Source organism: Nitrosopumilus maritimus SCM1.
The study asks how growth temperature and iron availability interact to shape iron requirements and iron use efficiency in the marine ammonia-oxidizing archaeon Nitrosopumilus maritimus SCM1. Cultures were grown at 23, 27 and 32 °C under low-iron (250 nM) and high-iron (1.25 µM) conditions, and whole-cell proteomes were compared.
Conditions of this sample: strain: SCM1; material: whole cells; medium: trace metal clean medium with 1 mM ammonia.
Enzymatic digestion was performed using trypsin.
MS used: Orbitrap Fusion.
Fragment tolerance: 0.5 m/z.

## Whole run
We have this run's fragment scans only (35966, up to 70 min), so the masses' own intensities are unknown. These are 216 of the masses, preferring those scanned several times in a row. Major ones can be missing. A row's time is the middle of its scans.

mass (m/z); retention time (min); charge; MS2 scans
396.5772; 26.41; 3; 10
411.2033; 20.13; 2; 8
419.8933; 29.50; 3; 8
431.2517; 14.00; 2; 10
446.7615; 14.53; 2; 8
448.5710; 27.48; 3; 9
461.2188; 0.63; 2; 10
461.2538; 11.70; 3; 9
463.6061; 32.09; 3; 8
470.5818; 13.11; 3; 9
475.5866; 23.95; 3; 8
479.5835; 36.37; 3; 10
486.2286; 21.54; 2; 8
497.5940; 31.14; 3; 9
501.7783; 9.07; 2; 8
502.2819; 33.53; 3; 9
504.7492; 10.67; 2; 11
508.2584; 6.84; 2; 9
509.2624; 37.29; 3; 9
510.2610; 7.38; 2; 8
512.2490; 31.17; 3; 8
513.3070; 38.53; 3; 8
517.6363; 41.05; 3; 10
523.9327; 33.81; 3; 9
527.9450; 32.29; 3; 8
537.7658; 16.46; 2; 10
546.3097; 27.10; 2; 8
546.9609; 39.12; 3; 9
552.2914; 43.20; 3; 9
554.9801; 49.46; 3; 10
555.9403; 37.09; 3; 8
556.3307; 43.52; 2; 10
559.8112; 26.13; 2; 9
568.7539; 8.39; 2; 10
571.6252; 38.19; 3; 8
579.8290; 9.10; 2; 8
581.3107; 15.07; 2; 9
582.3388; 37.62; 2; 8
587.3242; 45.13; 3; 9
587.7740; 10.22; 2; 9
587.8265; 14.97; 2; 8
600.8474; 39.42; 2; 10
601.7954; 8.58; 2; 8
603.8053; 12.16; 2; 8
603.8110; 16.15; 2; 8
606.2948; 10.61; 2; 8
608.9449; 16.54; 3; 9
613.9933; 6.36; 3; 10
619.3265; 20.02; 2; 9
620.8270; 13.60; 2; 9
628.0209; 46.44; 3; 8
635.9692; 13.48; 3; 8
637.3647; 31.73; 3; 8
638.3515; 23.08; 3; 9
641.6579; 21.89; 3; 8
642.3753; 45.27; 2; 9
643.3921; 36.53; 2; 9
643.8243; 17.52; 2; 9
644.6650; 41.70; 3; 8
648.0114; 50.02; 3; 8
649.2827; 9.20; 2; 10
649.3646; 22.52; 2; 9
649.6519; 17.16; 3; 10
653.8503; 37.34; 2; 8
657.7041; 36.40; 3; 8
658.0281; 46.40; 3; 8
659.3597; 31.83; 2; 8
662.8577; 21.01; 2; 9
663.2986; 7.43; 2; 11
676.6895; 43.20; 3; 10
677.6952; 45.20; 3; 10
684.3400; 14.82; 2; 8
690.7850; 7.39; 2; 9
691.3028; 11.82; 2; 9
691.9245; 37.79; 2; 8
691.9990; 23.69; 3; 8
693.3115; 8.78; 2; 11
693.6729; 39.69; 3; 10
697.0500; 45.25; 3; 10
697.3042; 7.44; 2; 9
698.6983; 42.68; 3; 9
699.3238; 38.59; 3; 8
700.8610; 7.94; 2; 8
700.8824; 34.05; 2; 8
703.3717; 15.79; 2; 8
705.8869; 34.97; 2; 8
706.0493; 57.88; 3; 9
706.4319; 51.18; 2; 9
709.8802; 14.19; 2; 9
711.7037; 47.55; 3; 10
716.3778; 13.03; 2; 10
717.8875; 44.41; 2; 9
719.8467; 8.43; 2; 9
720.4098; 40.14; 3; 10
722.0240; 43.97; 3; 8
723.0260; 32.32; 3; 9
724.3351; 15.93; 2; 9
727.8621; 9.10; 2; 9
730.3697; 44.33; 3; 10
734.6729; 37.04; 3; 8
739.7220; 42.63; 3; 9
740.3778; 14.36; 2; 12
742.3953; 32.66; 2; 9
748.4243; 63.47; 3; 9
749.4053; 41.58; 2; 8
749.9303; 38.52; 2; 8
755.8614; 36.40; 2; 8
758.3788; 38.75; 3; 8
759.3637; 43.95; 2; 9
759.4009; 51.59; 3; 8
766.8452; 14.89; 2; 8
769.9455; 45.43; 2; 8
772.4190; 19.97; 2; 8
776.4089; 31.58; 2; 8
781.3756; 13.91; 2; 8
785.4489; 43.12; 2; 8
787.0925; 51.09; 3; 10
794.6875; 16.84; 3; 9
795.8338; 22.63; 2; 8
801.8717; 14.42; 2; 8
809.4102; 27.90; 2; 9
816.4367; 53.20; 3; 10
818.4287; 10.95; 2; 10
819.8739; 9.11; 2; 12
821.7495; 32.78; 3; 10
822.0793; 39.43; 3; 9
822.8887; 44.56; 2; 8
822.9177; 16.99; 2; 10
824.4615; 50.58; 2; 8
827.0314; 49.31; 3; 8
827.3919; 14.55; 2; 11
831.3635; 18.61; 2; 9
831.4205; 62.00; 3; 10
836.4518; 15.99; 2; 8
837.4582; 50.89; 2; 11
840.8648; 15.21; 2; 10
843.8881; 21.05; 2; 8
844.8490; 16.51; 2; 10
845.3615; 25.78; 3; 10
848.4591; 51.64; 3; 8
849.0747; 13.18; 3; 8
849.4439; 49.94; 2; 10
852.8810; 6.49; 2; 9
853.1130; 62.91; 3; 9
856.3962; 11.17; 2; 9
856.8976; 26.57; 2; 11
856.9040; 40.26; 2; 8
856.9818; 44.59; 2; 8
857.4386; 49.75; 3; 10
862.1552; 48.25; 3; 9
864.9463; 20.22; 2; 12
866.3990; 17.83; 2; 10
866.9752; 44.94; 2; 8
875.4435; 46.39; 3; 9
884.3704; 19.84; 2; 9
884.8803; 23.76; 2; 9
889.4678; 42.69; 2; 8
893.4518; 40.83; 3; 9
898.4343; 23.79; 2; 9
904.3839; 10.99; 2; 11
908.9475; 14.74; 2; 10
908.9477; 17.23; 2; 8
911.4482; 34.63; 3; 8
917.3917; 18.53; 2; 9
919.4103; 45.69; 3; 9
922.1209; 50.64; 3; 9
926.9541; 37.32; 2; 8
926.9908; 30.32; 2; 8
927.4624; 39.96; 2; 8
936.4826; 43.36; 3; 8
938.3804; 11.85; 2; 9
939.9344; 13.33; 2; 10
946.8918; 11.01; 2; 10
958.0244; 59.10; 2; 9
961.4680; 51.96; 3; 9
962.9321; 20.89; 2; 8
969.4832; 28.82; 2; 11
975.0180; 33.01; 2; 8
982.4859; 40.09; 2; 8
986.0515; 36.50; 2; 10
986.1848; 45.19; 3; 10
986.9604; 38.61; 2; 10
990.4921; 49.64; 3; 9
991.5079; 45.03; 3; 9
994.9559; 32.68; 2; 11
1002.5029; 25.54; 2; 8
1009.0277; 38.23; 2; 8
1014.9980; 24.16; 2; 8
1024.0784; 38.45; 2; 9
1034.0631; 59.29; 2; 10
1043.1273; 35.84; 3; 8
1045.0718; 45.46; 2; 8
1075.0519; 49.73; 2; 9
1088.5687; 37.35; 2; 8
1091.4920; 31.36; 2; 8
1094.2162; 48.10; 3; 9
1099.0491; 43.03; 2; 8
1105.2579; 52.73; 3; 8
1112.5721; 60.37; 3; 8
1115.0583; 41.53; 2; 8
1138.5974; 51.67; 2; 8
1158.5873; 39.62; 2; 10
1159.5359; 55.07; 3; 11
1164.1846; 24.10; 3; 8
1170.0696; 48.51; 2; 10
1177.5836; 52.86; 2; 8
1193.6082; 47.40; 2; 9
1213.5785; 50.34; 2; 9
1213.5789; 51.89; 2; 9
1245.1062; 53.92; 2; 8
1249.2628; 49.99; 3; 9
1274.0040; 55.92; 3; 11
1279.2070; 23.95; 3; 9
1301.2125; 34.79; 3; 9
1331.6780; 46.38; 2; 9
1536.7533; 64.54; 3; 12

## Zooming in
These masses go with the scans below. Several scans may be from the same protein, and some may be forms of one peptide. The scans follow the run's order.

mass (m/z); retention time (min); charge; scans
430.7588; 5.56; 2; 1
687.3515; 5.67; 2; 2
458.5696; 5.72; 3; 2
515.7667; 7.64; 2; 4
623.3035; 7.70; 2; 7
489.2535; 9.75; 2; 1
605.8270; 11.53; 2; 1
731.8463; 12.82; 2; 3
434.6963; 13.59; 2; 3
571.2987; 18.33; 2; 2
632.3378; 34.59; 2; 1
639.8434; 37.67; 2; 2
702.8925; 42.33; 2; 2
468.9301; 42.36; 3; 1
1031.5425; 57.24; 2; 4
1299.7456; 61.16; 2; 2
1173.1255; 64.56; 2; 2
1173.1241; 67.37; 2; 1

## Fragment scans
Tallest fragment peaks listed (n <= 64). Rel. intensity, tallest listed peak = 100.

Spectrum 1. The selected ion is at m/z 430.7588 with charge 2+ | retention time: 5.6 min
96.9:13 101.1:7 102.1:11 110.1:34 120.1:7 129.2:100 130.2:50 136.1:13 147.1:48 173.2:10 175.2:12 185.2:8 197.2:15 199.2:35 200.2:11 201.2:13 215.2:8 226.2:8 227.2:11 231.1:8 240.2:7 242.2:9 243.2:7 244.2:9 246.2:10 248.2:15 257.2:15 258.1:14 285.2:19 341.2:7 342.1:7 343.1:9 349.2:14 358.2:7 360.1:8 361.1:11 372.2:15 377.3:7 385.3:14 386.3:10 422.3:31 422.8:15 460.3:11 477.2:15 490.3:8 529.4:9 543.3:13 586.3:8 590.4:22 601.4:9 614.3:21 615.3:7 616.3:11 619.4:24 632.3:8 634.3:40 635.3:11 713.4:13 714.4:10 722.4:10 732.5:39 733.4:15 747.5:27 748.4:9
Peak identities:
y1+ 147.1
y2+ 248.2
y3+ 361.1
y4+ 490.3
y5+ 619.4
y6+ 732.5
b2+ 242.2
y1-H2O+ 129.2
y2-NH3+ 231.1
y5-H2O+ 601.4
a1+ 101.1
a3+ or y3-H2O+ 343.1
y6+ 13C 733.4
Call: KLEEITK (98%)

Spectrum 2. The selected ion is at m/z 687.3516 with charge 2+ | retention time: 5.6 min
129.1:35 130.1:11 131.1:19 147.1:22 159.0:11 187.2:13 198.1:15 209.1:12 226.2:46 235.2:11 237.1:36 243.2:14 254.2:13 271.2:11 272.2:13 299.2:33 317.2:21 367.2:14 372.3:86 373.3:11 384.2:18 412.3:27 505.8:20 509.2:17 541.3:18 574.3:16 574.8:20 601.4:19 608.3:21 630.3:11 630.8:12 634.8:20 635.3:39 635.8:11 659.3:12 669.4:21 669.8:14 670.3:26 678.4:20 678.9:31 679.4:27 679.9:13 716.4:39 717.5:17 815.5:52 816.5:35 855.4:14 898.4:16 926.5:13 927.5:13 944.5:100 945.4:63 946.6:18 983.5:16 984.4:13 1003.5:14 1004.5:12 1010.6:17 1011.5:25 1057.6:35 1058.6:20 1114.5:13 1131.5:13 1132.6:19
Peak identities:
y1+ 147.1
y3+ 372.3
y5+ 601.4
y6+ 716.4
y7+ 815.5
y8+ 944.5
y9+ 1057.6
y11++ 608.3
b2+ 159.0
b4+ 317.2
y1-H2O+ 129.1
y8-H2O+ 926.5
y8-NH3+ 927.5
b3-H2O+ 198.1
b4-H2O+ 299.2
b5-H2O+ 412.3
b6-H2O+ 541.3
a2+ 131.1
precursor-H2O++ 678.4
y3+ 13C 373.3
y6+ 13C 717.5
y8+ 13C 945.4
y9+ 13C 1058.6
Call: GTGTIEVDNDPKK (99%)

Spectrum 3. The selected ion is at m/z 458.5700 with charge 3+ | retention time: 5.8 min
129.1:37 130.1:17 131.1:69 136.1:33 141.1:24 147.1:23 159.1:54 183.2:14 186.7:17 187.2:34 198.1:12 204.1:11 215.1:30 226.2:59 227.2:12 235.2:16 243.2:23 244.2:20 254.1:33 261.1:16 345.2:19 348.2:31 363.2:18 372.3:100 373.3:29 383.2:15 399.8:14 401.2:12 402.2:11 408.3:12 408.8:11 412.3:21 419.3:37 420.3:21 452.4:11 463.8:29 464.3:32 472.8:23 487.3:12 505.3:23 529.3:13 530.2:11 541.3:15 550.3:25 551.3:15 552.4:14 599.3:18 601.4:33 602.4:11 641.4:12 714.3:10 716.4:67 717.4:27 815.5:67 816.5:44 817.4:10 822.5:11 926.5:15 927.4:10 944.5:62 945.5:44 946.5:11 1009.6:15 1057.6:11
The same neutral mass as scan 2, at another charge and at about the same time. Recurring here: that scan's b2+, y1+, y3+, y5+, y6+, y7+, y8+ and y9+.
Peak identities:
y1+ 147.1
y3+ 372.3
y3++ 186.7
y4+ 487.3
y5+ 601.4
y6+ 716.4
y7+ 815.5
y7++ 408.3
y8+ 944.5
y8++ 472.8
y9+ 1057.6
y9++ 529.3
b2+ 159.1
b11++ 550.3
y1-H2O+ 129.1
y8-H2O+ 926.5
b2-H2O+ 141.1
b3-H2O+ 198.1
b5-H2O+ 412.3
a2+ 131.1
b6-H2O+ or b11-H2O++ 541.3
y3+ 13C 373.3
y5+ 13C 602.4
y6+ 13C 717.4
y7+ 13C 816.5
y8-H2O+ 13C 927.4
y8+ 13C 945.5
Call: GTGTIEVDNDPKK (99%)

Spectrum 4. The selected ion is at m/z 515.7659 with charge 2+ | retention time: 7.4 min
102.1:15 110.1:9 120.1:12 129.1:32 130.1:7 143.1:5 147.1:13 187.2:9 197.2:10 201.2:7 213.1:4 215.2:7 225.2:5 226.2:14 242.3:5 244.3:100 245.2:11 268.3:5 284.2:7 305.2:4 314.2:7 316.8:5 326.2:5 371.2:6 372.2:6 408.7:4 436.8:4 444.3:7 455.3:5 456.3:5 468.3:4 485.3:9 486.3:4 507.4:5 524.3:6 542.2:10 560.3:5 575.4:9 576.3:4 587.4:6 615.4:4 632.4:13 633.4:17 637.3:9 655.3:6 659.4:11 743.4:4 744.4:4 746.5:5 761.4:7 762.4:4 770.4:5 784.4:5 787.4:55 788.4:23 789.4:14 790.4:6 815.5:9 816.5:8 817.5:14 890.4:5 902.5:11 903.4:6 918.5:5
Peak identities:
y1+ 147.1
y2+ 244.3
y5+ 587.4
y7+ 789.4
y8+ 902.5
b2+ 242.3
b4+ 444.3
b5+ 575.4
b7+ 787.4
y1-H2O+ 129.1
y2-H2O+ 226.2
b2-NH3+ 225.2
b6-NH3+ 655.3
b7-NH3+ 770.4
b5+ 13C 576.3
b7+ 13C 788.4
y7+ 13C 790.4
y8+ 13C 903.4
Call: KLSDMPDPK (99%)

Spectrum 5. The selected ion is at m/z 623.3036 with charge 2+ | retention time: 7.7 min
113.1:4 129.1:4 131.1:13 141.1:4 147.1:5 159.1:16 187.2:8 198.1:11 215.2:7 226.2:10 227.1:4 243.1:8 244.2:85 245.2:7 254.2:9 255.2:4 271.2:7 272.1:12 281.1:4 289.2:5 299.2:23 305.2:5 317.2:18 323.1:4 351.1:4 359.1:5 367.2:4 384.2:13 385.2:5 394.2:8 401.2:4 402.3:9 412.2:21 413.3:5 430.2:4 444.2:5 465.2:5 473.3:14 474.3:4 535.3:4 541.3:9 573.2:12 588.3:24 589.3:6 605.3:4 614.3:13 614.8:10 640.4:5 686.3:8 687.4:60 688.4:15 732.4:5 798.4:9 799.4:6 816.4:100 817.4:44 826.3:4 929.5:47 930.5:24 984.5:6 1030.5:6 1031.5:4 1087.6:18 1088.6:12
Compared with scan 3, this peptide measures about 128.10 Da lighter. Recurring here: scan 3's b2+ and y1+. Moved by the same mass: that scan's y3+ to 244.2 (y2+ here), y4+ to 359.1 (y3+ here), y5+ to 473.3 (y4+ here), y6+ to 588.3 (y5+ here), y7+ to 687.4 (y6+ here).
Peak identities:
y1+ 147.1
y2+ 244.2
y3+ 359.1
y4+ 473.3
y5+ 588.3
y6+ 687.4
y7+ 816.4
y8+ 929.5
y9+ 1030.5
y10+ 1087.6
b2+ 159.1
b4+ 317.2
b5+ 430.2
y1-H2O+ 129.1
y2-H2O+ 226.2
y7-H2O+ 798.4
b2-H2O+ 141.1
b3-H2O+ 198.1
b4-H2O+ 299.2
b5-H2O+ 412.2
b6-H2O+ 541.3
b7-H2O+ 640.4
b10-H2O+ 984.5
a2+ 131.1
a4+ 289.2
a5+ 402.3
precursor-H2O++ 614.3
y4+ 13C 474.3
y5+ 13C 589.3
y6+ 13C 688.4
y7+ 13C 817.4
y8+ 13C 930.5
y9+ 13C 1031.5
y10+ 13C 1088.6
Call: GTGTIEVDNDPK (99%)

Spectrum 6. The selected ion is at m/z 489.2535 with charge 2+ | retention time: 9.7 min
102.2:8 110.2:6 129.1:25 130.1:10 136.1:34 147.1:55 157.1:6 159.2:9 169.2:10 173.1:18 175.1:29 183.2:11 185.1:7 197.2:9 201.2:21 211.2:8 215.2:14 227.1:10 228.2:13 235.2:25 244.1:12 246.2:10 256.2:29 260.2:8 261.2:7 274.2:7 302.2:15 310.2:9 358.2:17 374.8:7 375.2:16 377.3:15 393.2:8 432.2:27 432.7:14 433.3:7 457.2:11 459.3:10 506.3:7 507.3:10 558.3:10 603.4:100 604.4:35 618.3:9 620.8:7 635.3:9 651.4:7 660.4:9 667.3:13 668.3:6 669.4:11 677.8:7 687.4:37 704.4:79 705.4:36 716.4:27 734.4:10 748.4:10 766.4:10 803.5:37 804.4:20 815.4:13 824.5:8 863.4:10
Peak identities:
y3+ 377.3
y4+ 506.3
y5+ 603.4
y5++ 302.2
y6+ 704.4
y7+ 803.5
b2+ 175.1
b3+ 274.2
b4+ 375.2
y1-H2O+ 129.1
y2-H2O+ 228.2
y6-NH3+ 687.4
y7-H2O++ 393.2
b2-H2O+ 157.1
b3-H2O+ 256.2
y1+ or a2+ 147.1
y2+ or a3+ 246.2
y5+ 13C 604.4
y6+ 13C 705.4
y7+ 13C 804.4
Call: SSVTPEMVK (99%)

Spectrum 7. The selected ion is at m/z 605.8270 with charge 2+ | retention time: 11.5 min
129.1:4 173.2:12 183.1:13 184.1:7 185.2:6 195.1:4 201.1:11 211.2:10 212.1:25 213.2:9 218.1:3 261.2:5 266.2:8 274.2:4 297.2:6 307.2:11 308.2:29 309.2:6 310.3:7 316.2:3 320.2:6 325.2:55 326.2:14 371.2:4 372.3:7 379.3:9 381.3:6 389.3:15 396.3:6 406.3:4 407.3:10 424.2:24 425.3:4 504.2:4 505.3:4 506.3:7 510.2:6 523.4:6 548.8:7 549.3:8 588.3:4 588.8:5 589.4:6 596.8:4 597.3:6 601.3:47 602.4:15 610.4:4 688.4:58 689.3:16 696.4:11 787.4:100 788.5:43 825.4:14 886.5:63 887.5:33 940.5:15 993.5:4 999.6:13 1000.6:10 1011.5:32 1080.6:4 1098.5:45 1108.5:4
Peak identities:
y3+ 261.2
y4+ 389.3
y5+ 504.2
y6+ 601.3
y7+ 688.4
y8+ 787.4
y9+ 886.5
y10+ 999.6
y11++ 548.8
b2+ 212.1
b3+ 325.2
b4+ 424.2
b5+ 523.4
b6+ 610.4
y1-H2O+ 129.1
y4-H2O+ 371.2
y4-NH3+ 372.3
b2-NH3+ 195.1
b3-H2O+ 307.2
b3-NH3+ 308.2
b4-H2O+ 406.3
b4-NH3+ 407.3
b5-H2O+ 505.3
b5-NH3+ 506.3
a3+ 297.2
a4+ 396.3
precursor-H2O++ 596.8
b4+ 13C 425.3
y6+ 13C 602.4
y7+ 13C 689.3
y8+ 13C 788.5
y9+ 13C 887.5
y10+ 13C 1000.6
Call: NPLVVSPDQGGK (99%)

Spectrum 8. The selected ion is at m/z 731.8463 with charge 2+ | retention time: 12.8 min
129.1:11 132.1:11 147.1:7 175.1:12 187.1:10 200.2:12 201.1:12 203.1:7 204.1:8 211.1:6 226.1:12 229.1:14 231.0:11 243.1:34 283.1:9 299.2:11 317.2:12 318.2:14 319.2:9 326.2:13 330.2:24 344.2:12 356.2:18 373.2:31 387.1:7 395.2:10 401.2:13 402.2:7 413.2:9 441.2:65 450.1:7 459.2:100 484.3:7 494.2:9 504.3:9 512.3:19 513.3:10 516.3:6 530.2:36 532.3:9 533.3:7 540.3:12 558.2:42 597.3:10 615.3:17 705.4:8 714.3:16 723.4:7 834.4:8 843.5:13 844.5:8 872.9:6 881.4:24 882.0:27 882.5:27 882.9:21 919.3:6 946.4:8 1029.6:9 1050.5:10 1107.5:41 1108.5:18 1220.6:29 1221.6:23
Peak identities:
y1+ 147.1
y3+ 373.2
y6+ 705.4
y7+ 834.4
y9+ 1050.5
y10+ 1107.5
y11+ 1220.6
b2+ 243.1
b4+ 413.2
y1-H2O+ 129.1
y4-NH3+ 484.3
y8-NH3+ 946.4
b2-NH3+ 226.1
b4-H2O+ 395.2
b3+ or y3-NH3+ 356.2
y10+ 13C 1108.5
y11+ 13C 1221.6
Call: NQLGSEEGFQPEK (98%)

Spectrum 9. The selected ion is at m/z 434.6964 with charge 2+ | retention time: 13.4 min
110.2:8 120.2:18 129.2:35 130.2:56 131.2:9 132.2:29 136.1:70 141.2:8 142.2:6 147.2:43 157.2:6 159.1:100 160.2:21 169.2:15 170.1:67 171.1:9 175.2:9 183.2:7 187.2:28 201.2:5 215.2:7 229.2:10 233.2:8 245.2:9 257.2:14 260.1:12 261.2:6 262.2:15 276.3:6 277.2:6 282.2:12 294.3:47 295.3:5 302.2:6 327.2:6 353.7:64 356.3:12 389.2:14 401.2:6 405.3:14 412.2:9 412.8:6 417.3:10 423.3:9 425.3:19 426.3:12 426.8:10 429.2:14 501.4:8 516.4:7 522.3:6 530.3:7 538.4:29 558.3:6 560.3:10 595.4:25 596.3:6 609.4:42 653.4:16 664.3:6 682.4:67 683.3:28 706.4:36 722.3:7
Peak identities:
y1+ 147.2
y2+ 294.3
y3+ 423.3
y4+ 538.4
y5+ 595.4
y6+ 682.4
b6+ 722.3
y1-H2O+ 129.2
y1-NH3+ 130.2
y2-H2O+ 276.3
y3-H2O+ 405.3
y6-H2O+ 664.3
b5-NH3+ 558.3
imm(F) 120.2
y5+ 13C 596.3
y6+ 13C 683.3
Call: WSGDEFK (99%)

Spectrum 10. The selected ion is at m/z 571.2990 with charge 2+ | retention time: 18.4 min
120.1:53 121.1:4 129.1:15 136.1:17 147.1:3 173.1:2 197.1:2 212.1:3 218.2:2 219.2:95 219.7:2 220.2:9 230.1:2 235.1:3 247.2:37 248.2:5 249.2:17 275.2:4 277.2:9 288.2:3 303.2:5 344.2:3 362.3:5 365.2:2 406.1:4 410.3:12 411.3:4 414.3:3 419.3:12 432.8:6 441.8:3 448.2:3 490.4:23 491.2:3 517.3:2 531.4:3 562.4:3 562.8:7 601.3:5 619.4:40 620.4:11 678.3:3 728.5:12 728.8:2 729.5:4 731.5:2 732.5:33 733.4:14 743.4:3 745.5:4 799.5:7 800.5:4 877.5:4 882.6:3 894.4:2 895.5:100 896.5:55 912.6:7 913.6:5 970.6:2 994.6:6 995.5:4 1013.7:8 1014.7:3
Peak identities:
y1+ 147.1
y2+ 218.2
y3+ 275.2
y4+ 362.3
y5+ 419.3
y6+ 490.4
y7+ 619.4
y8+ 732.5
y9+ 895.5
y10+ 994.6
b2+ 247.2
b3+ 410.3
b10+ 995.5
y1-H2O+ 129.1
y4-H2O+ 344.2
y7-H2O+ 601.3
y9-H2O+ 877.5
a2+ 219.2
precursor-H2O++ 562.4
imm(Y) 136.1
b3+ 13C 411.3
y6+ 13C 491.2
y7+ 13C 620.4
y8+ 13C 733.4
y9+ 13C 896.5
Call: FVYLEAGSGAK (99%)

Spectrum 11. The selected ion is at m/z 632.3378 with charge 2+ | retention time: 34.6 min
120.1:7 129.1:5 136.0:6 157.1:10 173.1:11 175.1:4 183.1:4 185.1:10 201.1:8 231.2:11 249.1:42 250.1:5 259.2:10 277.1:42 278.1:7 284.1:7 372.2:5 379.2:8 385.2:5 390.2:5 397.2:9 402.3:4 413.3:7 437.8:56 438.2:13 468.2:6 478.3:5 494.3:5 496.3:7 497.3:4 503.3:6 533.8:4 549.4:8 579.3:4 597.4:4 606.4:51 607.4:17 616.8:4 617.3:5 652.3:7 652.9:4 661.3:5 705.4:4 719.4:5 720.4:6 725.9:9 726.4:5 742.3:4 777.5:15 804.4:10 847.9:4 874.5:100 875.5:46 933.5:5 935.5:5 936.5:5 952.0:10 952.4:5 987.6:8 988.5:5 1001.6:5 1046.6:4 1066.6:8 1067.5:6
Peak identities:
y3+ 379.2
y4+ 478.3
y6+ 720.4
y7+ 777.5
y8+ 874.5
y8++ 437.8
y9+ 987.6
y9++ 494.3
b2+ 277.1
b3+ 390.2
y1-H2O+ 129.1
b2-H2O+ 259.2
b3-H2O+ 372.2
a2+ 249.1
imm(F) 120.1
y8+ 13C 875.5
y9+ 13C 988.5
Call: EFLPGEIVTMK (98%)

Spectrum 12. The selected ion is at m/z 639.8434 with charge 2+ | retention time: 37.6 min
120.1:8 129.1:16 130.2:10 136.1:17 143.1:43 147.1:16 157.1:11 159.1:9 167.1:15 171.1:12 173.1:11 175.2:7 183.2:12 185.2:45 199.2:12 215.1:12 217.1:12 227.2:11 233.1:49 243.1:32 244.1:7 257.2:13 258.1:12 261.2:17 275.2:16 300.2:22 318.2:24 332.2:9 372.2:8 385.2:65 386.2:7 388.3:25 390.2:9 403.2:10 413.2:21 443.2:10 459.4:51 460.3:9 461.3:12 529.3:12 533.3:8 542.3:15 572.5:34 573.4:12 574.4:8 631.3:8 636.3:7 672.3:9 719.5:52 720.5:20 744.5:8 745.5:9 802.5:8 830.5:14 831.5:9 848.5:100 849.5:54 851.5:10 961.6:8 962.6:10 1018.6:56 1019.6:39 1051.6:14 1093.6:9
Peak identities:
y1+ 147.1
y2+ 275.2
y3+ 388.3
y4+ 459.4
y5+ 572.5
y6+ 719.5
y7+ 848.5
y8+ 961.6
y9+ 1018.6
b2+ 261.2
b3+ 318.2
y1-H2O+ 129.1
y2-H2O+ 257.2
y7-H2O+ 830.5
b2-H2O+ 243.1
b3-H2O+ 300.2
b4-H2O+ 413.2
b5-H2O+ 542.3
b7-H2O+ 802.5
a2+ 233.1
a4+ 403.2
imm(F) 120.1
y4+ 13C 460.3
y5+ 13C 573.4
y6+ 13C 720.5
y7+ 13C 849.5
y9+ 13C 1019.6
Call: EMGIEFIALQK (99%)

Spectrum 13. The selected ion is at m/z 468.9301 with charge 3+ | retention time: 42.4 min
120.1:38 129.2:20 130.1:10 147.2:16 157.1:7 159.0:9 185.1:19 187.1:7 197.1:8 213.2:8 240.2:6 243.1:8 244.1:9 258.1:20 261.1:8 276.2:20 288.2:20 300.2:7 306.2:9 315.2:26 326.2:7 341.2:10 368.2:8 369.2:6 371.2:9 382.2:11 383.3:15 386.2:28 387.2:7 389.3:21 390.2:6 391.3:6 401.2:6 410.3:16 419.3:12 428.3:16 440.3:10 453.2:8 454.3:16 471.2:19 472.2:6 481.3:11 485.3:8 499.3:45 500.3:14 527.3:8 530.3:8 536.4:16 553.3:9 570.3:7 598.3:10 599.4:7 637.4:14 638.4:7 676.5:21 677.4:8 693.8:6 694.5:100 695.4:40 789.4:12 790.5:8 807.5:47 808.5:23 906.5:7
Peak identities:
y1+ 147.2
y2+ 276.2
y3+ 389.3
y4+ 536.4
y5+ 637.4
y6+ 694.5
y7+ 807.5
y8+ 906.5
b4+ 315.2
b5+ 386.2
b6+ 499.3
b7+ 598.3
y3-H2O+ 371.2
y6-H2O+ 676.5
b5-H2O+ 368.2
b6-H2O+ 481.3
b2+ or y1-H2O+ 129.2
imm(F) 120.1
b5+ 13C 387.2
y3+ 13C 390.2
b6+ 13C 500.3
y5+ 13C 638.4
y6+ 13C 695.4
y7+ 13C 808.5
Call: AGADALVIGTFLEK (99%)

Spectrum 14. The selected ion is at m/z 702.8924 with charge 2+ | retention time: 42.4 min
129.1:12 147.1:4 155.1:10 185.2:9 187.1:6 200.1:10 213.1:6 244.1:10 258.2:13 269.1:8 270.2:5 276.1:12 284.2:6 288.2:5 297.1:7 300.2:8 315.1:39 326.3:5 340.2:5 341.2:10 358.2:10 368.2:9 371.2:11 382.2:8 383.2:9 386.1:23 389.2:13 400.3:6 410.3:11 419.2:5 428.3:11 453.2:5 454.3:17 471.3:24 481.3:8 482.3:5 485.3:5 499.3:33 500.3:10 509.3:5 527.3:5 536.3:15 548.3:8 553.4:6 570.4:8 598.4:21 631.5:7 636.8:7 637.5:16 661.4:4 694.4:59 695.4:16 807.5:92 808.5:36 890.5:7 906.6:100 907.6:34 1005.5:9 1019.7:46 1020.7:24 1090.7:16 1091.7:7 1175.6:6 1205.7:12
The same neutral mass as scan 13, at another charge and at about the same time. Shared peaks include that scan's b7+, y1+, y2+, y3+, y4+, y5+, y7+ and y8+.
Peak identities:
y1+ 147.1
y2+ 276.1
y3+ 389.2
y4+ 536.3
y5+ 637.5
y7+ 807.5
y8+ 906.6
y9+ 1019.7
y10+ 1090.7
y11+ 1205.7
b2+ 129.1
b3+ 200.1
b4+ 315.1
b5+ 386.1
b6+ 499.3
b7+ 598.4
y2-H2O+ 258.2
y3-H2O+ 371.2
b4-H2O+ 297.1
b5-H2O+ 368.2
b6-H2O+ 481.3
a5+ 358.2
a6+ 471.3
a7+ 570.4
b6+ 13C 500.3
y7+ 13C 808.5
y8+ 13C 907.6
y9+ 13C 1020.7
y10+ 13C 1091.7
Call: AGADALVIGTFLEK (99%)

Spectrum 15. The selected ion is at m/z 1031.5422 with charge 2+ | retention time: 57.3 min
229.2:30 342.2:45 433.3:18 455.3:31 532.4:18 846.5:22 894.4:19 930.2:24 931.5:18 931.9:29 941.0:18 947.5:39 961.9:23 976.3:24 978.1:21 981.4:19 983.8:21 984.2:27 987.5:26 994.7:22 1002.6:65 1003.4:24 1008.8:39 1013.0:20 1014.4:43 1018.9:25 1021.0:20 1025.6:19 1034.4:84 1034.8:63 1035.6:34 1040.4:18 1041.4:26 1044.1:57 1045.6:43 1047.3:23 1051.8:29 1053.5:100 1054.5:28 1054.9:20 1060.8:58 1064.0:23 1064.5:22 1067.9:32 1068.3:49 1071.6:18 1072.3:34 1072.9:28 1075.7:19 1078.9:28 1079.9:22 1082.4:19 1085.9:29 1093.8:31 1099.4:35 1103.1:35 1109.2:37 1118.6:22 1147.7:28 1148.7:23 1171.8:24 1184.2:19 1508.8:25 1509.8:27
Peak identities:
y4+ 433.3
y5+ 532.4
y9+ 846.5
y10+ 947.5
y11+ 1034.8
y12+ 1147.7
y15+ 1508.8
b2+ 229.2
b3+ 342.2
b4+ 455.3
y11+ 13C 1035.6
y12+ 13C 1148.7
y15+ 13C 1509.8
Call: DLILVDDMISTGGSIVNATK (90%)

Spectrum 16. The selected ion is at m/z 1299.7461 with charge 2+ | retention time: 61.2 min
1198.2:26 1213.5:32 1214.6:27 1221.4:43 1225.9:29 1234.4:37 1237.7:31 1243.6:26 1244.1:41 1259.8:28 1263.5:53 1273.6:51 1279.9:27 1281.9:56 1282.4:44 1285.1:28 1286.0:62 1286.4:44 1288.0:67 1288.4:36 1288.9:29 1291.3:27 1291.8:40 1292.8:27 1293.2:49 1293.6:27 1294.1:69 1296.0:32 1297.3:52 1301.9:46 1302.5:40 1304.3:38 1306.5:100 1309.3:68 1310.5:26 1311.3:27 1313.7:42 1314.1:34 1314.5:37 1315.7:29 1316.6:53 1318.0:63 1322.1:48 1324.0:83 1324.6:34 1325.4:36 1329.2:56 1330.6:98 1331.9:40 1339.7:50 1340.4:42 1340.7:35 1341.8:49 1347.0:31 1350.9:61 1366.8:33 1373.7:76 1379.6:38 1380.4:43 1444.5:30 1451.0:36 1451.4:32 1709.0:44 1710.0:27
Peak identities:
y16+ 1709.0
y16+ 13C 1710.0
Call: SIVVQSIYPPVDTNLIQALSLISK (60%); else other (40%)

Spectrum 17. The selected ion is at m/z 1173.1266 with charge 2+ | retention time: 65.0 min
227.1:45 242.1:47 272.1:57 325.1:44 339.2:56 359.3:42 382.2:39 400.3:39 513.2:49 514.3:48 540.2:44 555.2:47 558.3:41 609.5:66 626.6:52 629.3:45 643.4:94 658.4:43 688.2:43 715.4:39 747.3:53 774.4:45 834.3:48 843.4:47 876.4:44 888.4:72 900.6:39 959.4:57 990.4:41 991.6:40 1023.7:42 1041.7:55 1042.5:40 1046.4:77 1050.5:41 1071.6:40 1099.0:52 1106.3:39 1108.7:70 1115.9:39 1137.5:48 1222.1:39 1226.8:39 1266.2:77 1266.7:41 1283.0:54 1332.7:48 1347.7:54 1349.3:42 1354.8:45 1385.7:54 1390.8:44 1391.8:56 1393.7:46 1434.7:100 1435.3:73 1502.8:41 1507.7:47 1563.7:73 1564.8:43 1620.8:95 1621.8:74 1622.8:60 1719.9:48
Peak identities:
y12+ 1332.7
y15+ 1563.7
y16+ 1620.8
y17+ 1719.9
b3+ 242.1
b5+ 400.3
b6+ 513.2
b5-H2O+ 382.2
y15+ 13C 1564.8
y16+ 13C 1621.8
Call: IGASAILVGGSSATDQIEMAQVVK (90%)

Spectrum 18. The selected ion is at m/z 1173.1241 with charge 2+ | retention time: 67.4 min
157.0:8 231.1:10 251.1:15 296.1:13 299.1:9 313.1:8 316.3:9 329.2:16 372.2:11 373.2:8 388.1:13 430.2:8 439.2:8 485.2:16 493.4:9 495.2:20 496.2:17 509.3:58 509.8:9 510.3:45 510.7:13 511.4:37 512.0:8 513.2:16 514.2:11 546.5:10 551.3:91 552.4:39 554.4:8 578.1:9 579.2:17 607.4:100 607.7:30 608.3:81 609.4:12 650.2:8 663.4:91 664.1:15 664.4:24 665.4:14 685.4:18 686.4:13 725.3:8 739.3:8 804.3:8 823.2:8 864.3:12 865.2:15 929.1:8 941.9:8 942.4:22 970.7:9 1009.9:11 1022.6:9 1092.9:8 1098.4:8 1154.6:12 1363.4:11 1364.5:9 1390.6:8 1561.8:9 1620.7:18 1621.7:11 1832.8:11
Peak identities:
y7+ 804.3
y16+ 1620.7
y18+ 1832.8
b4+ 329.2
b6+ 513.2
b8+ 725.3
b6-H2O+ 495.2
a5+ 372.2
a6+ 485.2
y16+ 13C 1621.7
Call: IGASAILVGGSSATDQIEMAQVVK (60%); else other (40%)

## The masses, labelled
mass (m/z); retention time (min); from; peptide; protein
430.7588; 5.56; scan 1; KLEEITK; Nmar_1795
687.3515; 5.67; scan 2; GTGTIEVDNDPKK; Uncharacterized protein (A9A414)
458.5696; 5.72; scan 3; GTGTIEVDNDPKK; Uncharacterized protein (A9A414)
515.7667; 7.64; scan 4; KLSDMPDPK; Uncharacterized protein (A9A414)
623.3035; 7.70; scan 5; GTGTIEVDNDPK; Uncharacterized protein (A9A414)
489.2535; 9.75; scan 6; SSVTPEMVK; Nmar_1795
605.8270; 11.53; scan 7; NPLVVSPDQGGK; Ribose-phosphate pyrophosphokinase (A9A3X0)
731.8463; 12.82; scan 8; NQLGSEEGFQPEK; Redoxin domain protein (A9A5K2)
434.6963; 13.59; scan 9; WSGDEFK; Uncharacterized protein (A9A414)
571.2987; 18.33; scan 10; FVYLEAGSGAK; Nmar_1795
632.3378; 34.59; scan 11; EFLPGEIVTMK; Ribose-phosphate pyrophosphokinase (A9A3X0)
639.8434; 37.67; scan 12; EMGIEFIALQK; Ribose-phosphate pyrophosphokinase (A9A3X0)
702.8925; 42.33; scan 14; AGADALVIGTFLEK; Nmar_1795
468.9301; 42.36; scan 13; AGADALVIGTFLEK; Nmar_1795
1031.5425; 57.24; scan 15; DLILVDDMISTGGSIVNATK; Ribose-phosphate pyrophosphokinase (A9A3X0)
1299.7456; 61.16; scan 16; SIVVQSIYPPVDTNLIQALSLISK (uncertain); Ribose-phosphate pyrophosphokinase (A9A3X0), if the peptide is right
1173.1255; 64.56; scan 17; IGASAILVGGSSATDQIEMAQVVK; Nmar_1795
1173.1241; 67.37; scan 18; IGASAILVGGSSATDQIEMAQVVK (uncertain); Nmar_1795, if the peptide is right

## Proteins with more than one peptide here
- Scans 1, 6, 10, 13, 14 and 17: 5 peptides of Geranylgeranylglyceryl phosphate synthase (Nmar_1795, A9A3Z1). These scans cover residues 45-68, 172-191, 219-232 and 238-244 of its 250 residues. Scan 18 may belong here too.
- Scans 2, 3, 4, 5 and 9: 4 peptides of Uncharacterized protein (Nmar_0302, A9A414). These scans cover residues 11-30 and 55-63 of its 86 residues.
- Scans 7, 11, 12 and 15: 4 peptides of Ribose-phosphate pyrophosphokinase (Nmar_1774, A9A3X0). These scans cover residues 100-110, 162-173, 182-192 and 214-233 of its 292 residues. Scan 16 may belong here too.